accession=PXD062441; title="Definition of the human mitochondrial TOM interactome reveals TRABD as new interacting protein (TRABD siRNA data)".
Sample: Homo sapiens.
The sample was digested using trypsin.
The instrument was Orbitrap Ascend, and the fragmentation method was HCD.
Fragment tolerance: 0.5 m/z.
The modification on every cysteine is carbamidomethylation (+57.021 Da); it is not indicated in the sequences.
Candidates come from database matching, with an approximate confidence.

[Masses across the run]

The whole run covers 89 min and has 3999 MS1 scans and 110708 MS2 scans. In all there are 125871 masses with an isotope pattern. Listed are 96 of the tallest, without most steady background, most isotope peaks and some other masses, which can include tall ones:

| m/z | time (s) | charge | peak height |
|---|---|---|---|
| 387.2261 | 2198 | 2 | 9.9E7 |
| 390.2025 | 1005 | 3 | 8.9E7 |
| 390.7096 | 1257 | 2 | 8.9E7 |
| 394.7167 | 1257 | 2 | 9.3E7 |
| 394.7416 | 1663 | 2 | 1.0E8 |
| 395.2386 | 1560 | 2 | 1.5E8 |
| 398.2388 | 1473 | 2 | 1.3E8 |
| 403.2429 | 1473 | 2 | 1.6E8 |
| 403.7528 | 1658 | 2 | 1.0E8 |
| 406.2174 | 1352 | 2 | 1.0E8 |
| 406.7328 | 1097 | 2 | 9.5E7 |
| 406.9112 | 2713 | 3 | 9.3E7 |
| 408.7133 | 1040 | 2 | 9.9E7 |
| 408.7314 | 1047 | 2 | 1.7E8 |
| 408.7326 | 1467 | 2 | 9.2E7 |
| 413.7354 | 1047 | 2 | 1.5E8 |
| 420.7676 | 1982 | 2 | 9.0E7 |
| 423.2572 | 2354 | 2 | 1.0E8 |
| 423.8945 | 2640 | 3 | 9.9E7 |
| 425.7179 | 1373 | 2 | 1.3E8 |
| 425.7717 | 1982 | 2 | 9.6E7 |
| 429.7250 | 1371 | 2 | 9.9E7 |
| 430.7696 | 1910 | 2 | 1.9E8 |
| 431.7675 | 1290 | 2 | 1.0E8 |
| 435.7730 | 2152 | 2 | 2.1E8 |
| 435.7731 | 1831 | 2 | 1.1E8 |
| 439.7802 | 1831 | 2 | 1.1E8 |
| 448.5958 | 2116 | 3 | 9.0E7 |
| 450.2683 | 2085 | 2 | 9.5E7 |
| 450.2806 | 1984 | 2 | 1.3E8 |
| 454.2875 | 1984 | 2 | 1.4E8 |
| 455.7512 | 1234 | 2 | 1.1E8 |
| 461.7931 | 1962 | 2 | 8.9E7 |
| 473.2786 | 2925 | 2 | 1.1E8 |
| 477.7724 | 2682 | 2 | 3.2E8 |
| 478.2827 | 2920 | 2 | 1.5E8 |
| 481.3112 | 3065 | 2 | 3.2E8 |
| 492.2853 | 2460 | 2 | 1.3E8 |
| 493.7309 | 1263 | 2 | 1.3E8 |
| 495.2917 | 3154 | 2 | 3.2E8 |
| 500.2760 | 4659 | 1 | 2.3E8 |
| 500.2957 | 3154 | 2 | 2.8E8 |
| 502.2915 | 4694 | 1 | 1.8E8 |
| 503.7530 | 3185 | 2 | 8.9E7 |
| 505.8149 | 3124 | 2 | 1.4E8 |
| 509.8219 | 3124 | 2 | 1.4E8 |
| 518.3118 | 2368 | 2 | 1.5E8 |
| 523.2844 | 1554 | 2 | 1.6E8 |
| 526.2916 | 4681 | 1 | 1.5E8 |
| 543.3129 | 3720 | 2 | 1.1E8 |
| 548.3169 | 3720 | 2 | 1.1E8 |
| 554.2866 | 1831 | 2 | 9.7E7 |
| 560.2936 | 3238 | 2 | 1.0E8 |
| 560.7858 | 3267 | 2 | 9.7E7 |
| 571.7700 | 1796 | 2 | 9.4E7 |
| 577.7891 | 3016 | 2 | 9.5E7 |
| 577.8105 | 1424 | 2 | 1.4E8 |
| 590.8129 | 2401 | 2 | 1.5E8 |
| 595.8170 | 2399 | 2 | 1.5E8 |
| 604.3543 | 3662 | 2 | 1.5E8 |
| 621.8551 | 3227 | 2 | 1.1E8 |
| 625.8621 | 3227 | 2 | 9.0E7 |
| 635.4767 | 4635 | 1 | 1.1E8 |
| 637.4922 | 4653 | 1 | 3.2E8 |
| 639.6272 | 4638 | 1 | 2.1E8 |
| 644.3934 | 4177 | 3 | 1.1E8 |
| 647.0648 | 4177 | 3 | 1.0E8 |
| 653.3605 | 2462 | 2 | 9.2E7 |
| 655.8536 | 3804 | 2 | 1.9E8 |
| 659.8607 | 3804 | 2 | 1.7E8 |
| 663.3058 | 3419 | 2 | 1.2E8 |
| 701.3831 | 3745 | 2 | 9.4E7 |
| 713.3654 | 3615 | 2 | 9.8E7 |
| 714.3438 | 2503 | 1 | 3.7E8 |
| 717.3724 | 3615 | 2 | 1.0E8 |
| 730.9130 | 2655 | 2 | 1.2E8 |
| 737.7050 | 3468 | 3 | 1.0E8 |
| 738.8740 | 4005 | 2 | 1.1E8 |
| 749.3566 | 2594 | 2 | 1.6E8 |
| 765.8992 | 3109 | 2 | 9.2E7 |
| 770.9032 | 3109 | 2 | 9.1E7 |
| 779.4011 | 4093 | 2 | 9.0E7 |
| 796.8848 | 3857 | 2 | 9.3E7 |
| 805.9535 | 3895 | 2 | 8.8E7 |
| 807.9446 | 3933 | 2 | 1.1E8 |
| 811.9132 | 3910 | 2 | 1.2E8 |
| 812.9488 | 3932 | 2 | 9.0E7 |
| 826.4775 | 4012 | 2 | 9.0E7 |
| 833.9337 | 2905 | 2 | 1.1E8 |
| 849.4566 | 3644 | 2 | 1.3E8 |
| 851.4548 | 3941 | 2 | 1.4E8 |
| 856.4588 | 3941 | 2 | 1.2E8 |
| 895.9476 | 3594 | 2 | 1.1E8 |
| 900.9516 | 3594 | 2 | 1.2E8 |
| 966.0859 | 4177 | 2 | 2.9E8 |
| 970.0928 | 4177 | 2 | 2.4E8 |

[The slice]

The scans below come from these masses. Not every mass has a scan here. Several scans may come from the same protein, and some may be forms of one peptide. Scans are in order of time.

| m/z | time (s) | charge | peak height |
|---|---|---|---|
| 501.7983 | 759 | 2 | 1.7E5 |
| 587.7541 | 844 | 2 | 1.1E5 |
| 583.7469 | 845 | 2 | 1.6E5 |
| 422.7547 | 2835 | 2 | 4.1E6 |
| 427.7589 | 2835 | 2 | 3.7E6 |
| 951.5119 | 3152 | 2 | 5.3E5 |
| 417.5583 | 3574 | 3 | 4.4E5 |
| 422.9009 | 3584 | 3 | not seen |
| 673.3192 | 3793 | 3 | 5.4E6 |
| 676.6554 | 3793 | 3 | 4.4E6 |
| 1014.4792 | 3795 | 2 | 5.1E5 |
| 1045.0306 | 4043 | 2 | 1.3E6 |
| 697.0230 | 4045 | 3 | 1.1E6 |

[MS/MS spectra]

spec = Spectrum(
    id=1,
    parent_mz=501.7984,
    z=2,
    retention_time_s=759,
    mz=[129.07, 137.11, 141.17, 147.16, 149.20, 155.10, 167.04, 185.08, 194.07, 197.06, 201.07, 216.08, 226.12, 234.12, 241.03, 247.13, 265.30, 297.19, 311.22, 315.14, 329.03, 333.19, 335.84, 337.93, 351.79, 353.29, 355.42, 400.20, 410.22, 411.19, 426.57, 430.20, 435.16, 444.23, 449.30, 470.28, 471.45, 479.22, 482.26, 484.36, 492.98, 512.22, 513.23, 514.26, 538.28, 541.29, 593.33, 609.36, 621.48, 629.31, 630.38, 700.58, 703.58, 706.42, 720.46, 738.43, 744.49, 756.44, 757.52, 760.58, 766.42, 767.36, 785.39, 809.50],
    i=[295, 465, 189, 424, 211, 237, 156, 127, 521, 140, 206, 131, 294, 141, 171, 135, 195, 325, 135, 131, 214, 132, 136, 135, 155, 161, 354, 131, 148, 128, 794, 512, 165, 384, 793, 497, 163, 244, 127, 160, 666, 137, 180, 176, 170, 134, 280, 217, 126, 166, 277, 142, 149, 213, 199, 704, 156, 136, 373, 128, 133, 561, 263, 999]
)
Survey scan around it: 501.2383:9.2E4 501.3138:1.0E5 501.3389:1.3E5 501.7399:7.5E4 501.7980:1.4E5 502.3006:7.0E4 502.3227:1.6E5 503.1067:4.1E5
Labelled peaks:
mz,ion
137.11,y1-H2O
155.10,y1
226.12,y2
241.03,b2-NH3
297.19,y3
329.03,b3
337.93,y6++
410.22,y4
492.98,precursor-H2O++
538.28,y5
593.33,b5
706.42,b6
Top candidate: QEAK(+8)QLAAK(+8) (prob. 99%)

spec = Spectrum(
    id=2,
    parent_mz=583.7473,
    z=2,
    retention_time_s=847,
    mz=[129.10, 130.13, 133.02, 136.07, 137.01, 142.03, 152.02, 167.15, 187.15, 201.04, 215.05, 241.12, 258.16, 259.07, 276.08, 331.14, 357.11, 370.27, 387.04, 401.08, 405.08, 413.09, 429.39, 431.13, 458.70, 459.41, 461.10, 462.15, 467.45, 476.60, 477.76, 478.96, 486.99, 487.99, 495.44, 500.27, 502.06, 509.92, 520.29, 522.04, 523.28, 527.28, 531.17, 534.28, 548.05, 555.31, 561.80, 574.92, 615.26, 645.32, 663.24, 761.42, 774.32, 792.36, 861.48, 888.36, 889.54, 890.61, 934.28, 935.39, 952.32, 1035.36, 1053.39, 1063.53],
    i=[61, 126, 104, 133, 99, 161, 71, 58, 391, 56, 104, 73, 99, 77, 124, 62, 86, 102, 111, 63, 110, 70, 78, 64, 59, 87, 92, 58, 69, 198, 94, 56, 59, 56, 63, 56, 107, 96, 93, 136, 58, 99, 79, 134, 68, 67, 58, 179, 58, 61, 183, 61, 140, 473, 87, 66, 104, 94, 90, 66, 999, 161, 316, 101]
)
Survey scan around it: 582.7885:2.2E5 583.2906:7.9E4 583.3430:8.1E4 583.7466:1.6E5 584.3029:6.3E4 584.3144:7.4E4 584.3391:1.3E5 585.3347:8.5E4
Labelled peaks:
mz,ion
129.10,y1-H2O
187.15,a2
215.05,b2
258.16,y2-H2O
276.08,y2
357.11,b3-H2O
405.08,y3
476.60,y7++
527.28,y8++
534.28,y4
574.92,precursor-H2O++
615.26,b5-H2O
645.32,y5-H2O
663.24,y5
774.32,y6-H2O
792.36,y6
934.28,y7-H2O
935.39,y7-H2O iso1
952.32,y7
1035.36,y8-H2O
1053.39,y8
Top candidate: LTCEEEEEK (prob. 99%)

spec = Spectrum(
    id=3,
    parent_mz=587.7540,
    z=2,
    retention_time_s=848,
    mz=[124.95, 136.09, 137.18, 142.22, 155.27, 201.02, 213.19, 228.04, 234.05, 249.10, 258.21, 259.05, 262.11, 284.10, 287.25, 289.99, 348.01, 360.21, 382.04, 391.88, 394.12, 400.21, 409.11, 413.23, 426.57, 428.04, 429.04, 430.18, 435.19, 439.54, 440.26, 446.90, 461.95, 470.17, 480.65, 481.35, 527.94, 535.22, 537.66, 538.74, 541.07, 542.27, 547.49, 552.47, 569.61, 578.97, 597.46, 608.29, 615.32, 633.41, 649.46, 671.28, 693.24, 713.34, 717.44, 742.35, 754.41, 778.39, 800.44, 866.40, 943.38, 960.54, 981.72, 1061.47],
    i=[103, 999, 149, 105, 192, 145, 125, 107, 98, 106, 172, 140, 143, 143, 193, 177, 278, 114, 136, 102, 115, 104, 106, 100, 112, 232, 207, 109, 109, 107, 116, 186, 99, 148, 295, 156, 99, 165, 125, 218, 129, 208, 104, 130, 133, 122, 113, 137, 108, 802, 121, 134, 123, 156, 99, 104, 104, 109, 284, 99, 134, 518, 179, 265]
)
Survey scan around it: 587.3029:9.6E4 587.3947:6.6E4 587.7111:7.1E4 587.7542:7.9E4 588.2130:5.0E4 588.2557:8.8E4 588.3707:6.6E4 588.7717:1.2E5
Against scan 2, this peptide measures about 8.01 Da heavier. Moved by the same mass: that scan's y2 to 284.10, y3 to 413.23, y4 to 542.27, y5 to 671.28, y6 to 800.44.
Labelled peaks:
mz,ion
155.27,y1
284.10,y2
413.23,y3
542.27,y4
578.97,precursor-H2O++
615.32,b5-H2O
633.41,b5
671.28,y5
800.44,y6
960.54,y7
1061.47,y8
Top candidate: LTCEEEEEK(+8) (prob. 99%)

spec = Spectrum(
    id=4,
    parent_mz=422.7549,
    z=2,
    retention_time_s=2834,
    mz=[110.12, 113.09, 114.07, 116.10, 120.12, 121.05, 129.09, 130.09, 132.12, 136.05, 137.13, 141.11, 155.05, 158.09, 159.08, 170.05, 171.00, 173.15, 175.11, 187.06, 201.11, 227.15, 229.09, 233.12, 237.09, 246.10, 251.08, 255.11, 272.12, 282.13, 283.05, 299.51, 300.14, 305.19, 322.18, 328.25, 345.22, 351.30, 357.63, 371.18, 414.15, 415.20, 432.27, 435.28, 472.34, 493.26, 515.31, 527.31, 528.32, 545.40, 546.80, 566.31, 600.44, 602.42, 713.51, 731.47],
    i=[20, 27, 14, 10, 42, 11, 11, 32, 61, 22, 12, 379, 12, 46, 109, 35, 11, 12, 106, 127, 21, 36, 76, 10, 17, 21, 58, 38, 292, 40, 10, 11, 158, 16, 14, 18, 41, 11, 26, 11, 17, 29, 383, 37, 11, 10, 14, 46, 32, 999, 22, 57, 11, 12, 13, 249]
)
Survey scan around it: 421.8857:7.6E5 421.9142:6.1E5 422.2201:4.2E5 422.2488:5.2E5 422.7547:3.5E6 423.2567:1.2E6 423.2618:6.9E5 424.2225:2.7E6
Labelled peaks:
mz,ion
158.09,y1-NH3
159.08,immonium W
175.11,y1
229.09,y2-NH3
246.10,y2
272.12,a2
282.13,b2-H2O
300.14,b2
345.22,y3
415.20,y4-NH3
432.27,y4
527.31,y5-H2O
545.40,y5
731.47,y6
Top candidate: LWISVAR (prob. 99%)

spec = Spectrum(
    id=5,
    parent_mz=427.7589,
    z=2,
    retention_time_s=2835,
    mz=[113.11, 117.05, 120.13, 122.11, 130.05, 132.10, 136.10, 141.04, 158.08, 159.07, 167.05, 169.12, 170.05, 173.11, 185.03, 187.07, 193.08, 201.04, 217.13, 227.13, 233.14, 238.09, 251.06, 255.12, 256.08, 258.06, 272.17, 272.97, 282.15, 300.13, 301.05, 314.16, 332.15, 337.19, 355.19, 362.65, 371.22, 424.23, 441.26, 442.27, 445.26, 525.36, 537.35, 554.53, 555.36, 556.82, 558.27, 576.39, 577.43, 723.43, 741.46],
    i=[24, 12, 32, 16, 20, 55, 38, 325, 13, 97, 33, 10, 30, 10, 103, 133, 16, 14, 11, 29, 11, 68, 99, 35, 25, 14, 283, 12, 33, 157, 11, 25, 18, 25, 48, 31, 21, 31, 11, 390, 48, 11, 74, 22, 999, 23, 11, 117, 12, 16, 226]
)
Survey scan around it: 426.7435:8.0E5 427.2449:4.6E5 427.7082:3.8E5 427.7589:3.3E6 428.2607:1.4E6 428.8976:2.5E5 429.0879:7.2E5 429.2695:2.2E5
Compared with scan 4, this peptide measures about 10.01 Da heavier. The peaks in common include scan 4's b2. Shifted by that mass: scan 4's y1 to 185.03, y3 to 355.19, y4 to 442.27, y5 to 555.36, y6 to 741.46.
Labelled peaks:
mz,ion
159.07,immonium W
167.05,y1-H2O
185.03,y1
238.09,y2-H2O
272.17,a2
282.15,b2-H2O
300.13,b2
337.19,y3-H2O
355.19,y3
371.22,y6++
424.23,y4-H2O
442.27,y4
537.35,y5-H2O
555.36,y5
741.46,y6
Top candidate: LWISVAR(+10) (prob. 99%)

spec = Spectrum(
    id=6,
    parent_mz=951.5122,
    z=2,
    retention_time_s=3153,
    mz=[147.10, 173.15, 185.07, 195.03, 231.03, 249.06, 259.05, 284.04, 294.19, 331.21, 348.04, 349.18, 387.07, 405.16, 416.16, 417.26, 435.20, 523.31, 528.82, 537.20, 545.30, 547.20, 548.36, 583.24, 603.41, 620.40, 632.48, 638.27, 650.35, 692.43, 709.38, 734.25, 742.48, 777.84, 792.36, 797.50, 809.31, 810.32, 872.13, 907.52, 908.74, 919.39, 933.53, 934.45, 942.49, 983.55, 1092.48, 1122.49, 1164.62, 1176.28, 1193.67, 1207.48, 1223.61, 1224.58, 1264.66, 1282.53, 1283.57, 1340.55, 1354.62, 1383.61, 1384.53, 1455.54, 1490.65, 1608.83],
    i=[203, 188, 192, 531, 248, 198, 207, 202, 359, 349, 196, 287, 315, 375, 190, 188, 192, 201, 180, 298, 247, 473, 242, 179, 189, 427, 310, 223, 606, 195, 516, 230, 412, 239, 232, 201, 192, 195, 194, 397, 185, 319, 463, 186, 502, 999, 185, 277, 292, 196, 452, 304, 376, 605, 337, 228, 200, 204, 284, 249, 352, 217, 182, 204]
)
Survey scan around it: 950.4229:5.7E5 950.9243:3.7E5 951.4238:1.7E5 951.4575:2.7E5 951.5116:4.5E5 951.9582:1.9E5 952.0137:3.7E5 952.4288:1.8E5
Labelled peaks:
mz,ion
195.03,b2
294.19,b3
523.31,b5
638.27,b6
709.38,b7
742.48,y6
919.39,b9
942.49,precursor-H2O++
983.55,y9
1193.67,y11
1264.66,y12
1608.83,y15
Top candidate: GHVTQDAPIPGSPLYTIK(+8) (prob. 99%)

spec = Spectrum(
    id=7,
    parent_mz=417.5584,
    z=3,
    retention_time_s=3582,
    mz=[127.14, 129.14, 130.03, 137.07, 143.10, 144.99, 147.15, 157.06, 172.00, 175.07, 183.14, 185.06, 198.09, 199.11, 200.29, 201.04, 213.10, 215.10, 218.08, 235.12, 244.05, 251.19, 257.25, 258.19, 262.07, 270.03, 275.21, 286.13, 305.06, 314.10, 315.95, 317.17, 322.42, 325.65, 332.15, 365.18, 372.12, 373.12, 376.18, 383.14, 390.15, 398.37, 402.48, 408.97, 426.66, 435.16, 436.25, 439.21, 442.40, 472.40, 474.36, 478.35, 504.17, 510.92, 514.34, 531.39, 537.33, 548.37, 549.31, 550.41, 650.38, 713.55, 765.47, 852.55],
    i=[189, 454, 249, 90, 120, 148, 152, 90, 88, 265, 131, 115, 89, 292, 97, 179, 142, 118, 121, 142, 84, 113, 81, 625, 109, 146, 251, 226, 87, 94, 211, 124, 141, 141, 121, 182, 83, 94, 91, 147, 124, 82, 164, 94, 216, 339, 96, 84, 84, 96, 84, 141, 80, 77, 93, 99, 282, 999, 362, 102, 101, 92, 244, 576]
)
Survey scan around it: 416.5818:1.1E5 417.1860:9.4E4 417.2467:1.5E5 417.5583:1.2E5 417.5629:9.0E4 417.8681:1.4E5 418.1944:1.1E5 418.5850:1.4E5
Labelled peaks:
mz,ion
129.14,y1-H2O
147.15,y1
257.25,y2-H2O
258.19,a3
275.21,y2
286.13,b3
325.65,y5++
390.15,y3
426.66,y7++
537.33,y4
650.38,y5
765.47,y6
852.55,y7
Top candidate: DGIISDIFDKK (prob. 99%)

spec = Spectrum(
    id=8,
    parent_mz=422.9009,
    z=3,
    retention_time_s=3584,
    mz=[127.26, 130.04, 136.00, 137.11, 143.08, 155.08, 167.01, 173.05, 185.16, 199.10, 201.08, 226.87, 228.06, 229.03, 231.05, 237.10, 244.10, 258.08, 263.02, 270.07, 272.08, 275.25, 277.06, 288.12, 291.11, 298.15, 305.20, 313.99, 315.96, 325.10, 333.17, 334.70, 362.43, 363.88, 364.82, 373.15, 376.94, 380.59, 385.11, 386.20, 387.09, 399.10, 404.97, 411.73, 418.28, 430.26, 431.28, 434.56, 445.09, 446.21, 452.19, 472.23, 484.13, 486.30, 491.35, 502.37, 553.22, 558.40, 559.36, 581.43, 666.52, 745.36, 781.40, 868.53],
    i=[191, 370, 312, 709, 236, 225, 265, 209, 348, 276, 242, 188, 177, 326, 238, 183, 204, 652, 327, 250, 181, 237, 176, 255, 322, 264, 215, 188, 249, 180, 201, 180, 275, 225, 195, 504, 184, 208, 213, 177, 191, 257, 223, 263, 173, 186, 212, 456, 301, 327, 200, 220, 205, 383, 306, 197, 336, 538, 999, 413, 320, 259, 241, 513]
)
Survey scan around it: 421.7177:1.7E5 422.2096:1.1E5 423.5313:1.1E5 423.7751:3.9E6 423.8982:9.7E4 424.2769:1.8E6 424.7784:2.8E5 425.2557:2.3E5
Relative to scan 7, this peptide measures about 16.03 Da heavier. Shifted by that mass: that scan's y2 to 291.11, y4 to 553.22, y5 to 666.52, y6 to 781.40, y7 to 868.53.
Labelled peaks:
mz,ion
137.11,y1-H2O
155.08,y1 or b2-H2O
173.05,b2
258.08,a3
291.11,y2
399.10,b4
431.28,b8++
434.56,y7++
486.30,b5
491.35,y8++
553.22,y4
666.52,y5
781.40,y6
868.53,y7
Top candidate: DGIISDIFDK(+8)K(+8) (prob. 99%)

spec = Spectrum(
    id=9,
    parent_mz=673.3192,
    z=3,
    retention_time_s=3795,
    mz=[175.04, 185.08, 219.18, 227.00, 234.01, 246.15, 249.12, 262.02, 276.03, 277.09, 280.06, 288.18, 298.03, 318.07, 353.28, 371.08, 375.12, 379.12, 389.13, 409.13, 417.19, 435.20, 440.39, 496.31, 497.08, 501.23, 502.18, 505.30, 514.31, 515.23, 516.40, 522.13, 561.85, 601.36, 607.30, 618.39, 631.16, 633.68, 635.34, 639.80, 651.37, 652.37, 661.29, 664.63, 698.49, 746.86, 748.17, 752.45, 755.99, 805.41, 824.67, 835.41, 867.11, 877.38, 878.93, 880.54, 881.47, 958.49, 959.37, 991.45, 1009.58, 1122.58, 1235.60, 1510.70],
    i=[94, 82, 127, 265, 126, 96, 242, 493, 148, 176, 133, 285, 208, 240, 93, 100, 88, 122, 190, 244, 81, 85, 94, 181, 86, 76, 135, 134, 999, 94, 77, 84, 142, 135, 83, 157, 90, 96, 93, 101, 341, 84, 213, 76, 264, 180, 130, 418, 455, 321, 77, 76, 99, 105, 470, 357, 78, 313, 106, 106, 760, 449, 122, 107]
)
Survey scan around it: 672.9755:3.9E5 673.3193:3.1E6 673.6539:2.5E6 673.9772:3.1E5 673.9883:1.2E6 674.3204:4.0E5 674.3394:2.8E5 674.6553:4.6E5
Labelled peaks:
mz,ion
175.04,y1
234.01,a2
262.02,b2
288.18,y2
375.12,y9+++
409.13,b3
417.19,y3
505.30,y8++ or b8++
514.31,y4
515.23,y4 iso1
561.85,y9++
618.39,y10++
633.68,b10++ or y15-H2O+++
639.80,y15+++
651.37,y5
652.37,y5 iso1
698.49,y11++
746.86,y12-H2O++
752.45,y6
755.99,y12++
805.41,y13++
878.93,y14++
880.54,y7
881.47,y7 iso1
991.45,b8-H2O
1009.58,y8
1122.58,y9
1235.60,y10
1510.70,y12
Top candidate: TCFVDCLIEQTHPEIR (prob. 99%)

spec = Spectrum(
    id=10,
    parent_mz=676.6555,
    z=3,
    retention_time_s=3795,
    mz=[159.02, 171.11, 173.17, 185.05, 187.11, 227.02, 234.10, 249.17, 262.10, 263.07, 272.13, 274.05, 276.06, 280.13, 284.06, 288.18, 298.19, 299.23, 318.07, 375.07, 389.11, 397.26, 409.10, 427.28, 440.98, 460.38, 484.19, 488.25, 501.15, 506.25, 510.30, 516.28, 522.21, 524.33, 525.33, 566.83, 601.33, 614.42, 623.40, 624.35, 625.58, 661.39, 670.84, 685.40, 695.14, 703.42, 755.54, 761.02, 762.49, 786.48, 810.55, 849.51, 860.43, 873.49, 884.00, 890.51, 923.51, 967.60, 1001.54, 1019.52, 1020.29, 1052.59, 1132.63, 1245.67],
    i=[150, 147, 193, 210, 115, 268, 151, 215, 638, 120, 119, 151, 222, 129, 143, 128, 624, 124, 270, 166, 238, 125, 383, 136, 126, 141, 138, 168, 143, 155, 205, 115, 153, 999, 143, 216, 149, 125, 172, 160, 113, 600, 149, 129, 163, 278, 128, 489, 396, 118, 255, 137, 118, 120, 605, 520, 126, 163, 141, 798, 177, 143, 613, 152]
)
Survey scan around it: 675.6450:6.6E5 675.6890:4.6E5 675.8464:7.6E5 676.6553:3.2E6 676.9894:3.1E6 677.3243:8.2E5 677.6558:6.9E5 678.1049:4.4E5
Relative to scan 9, this peptide measures about 10.01 Da heavier. Recurring here: scan 9's b2 and b3. Moved by the same mass: scan 9's y1 to 185.05, y2 to 298.19, y3 to 427.28, y4 to 524.33, y5 to 661.39.
Labelled peaks:
mz,ion
185.05,y1
234.10,a2
262.10,b2
298.19,y2
409.10,b3
427.28,y3
510.30,y8++
524.33,y4
525.33,y4 iso1
566.83,y9++
623.40,y10++ or b5
661.39,y5
670.84,precursor-H2O+++
703.42,y11++
761.02,y12++
762.49,y6
810.55,y13++
873.49,y7-NH3
884.00,y14++
890.51,y7
1001.54,y8-H2O
1019.52,y8
1132.63,y9
1245.67,y10
Top candidate: TCFVDCLIEQTHPEIR(+10) (prob. 99%)

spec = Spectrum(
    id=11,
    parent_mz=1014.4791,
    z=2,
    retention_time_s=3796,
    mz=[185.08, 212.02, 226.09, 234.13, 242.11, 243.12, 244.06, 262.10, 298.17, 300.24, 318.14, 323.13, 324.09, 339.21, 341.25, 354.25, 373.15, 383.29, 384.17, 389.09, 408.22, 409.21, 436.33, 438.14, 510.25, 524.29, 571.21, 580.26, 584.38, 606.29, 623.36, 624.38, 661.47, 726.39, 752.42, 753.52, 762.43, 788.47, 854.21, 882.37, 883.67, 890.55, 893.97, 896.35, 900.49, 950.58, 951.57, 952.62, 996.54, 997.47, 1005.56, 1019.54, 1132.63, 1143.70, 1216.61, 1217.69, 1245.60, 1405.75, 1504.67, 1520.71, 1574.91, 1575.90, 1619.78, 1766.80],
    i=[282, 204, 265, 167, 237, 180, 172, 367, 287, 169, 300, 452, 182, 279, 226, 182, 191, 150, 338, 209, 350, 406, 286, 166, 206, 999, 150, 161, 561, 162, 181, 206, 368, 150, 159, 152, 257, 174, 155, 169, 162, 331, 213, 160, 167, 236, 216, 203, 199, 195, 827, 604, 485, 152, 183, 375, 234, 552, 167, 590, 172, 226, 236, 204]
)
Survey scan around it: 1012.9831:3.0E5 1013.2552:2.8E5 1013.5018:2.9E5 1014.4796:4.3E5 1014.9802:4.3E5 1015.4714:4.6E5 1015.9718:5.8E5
The same neutral mass as scan 10, at another charge and at about the same time. The peaks in common include that scan's y4, y5, y6, y7, y8, y8++, y9 and y10.
Labelled peaks:
mz,ion
185.08,y1
234.13,a2
262.10,b2
298.17,y2
409.21,b3
510.25,y8++
524.29,y4
623.36,b5 or y10++
661.47,y5
762.43,y6
890.55,y7
896.35,b7
1005.56,precursor-H2O++
1019.54,y8
1132.63,y9
1245.60,y10
1405.75,y11
1504.67,b12
1520.71,y12
1619.78,y13
1766.80,y14
Top candidate: TCFVDCLIEQTHPEIR(+10) (prob. 99%)

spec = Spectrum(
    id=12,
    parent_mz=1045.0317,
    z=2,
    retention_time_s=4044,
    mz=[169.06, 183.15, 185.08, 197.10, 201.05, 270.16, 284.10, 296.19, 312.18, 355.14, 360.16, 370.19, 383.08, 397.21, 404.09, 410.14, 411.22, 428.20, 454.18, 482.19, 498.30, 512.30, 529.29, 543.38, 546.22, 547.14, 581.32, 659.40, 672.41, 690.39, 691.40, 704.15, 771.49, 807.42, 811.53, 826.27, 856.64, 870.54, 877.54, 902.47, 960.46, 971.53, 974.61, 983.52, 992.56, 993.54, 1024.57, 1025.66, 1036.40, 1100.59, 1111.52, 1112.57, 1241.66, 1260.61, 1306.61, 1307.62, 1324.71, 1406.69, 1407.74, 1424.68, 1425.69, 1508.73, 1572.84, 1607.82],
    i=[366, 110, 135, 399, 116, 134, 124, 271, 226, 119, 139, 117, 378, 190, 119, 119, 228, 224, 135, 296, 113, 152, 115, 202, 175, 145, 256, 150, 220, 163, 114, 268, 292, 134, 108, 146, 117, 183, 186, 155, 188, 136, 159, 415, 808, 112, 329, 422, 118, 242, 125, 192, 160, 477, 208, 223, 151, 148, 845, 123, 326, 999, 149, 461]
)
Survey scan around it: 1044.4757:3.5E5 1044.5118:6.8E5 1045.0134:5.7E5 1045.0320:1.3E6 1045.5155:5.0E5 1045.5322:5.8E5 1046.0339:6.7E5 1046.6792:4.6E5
Labelled peaks:
mz,ion
355.14,y3
383.08,b4
454.18,a5
482.19,b5
543.38,y5
581.32,b6
672.41,y6
771.49,y7
811.53,b8-H2O
870.54,y8
902.47,y16++
960.46,y17++
971.53,y9
1100.59,y10
1260.61,y11
1407.74,y12
1508.73,y13
1607.82,y14
Top candidate: VADPVVTFCETVVETSSLK(+8) (prob. 99%)

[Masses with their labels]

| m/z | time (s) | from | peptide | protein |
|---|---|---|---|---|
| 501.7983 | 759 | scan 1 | QEAK(+8)QLAAK(+8) | EIF2AK2 |
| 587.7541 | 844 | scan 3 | LTCEEEEEK(+8) | SMARCA4 (or a close relative) |
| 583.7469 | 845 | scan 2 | LTCEEEEEK | SMARCA4 (or a close relative) |
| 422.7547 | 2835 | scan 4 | LWISVAR | EFTUD2 |
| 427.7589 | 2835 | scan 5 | LWISVAR(+10) | EFTUD2 |
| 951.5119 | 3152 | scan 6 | GHVTQDAPIPGSPLYTIK(+8) | EFTUD2 |
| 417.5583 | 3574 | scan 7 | DGIISDIFDKK | EIF2AK2 |
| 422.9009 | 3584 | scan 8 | DGIISDIFDK(+8)K(+8) | EIF2AK2 |
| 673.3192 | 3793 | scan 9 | TCFVDCLIEQTHPEIR | EFTUD2 |
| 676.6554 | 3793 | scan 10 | TCFVDCLIEQTHPEIR(+10) | EFTUD2 |
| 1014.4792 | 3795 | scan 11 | TCFVDCLIEQTHPEIR(+10) | EFTUD2 |
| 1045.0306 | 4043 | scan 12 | VADPVVTFCETVVETSSLK(+8) | EFTUD2 |
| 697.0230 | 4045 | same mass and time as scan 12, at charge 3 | VADPVVTFCETVVETSSLK(+8) | EFTUD2 |

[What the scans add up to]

- Scans 1, 7 and 8: 2 peptides of Interferon-induced, double-stranded RNA-activated protein kinase (EIF2AK2, P19525). These scans cover residues 151-159 and 500-510 of its 551 residues.
- Scans 4, 5, 6, 9, 10, 11 and 12: 4 peptides of 116 kDa U5 small nuclear ribonucleoprotein component (EFTUD2, Q15029). These scans cover residues 143-158, 530-536, 655-673 and 855-872 of its 972 residues.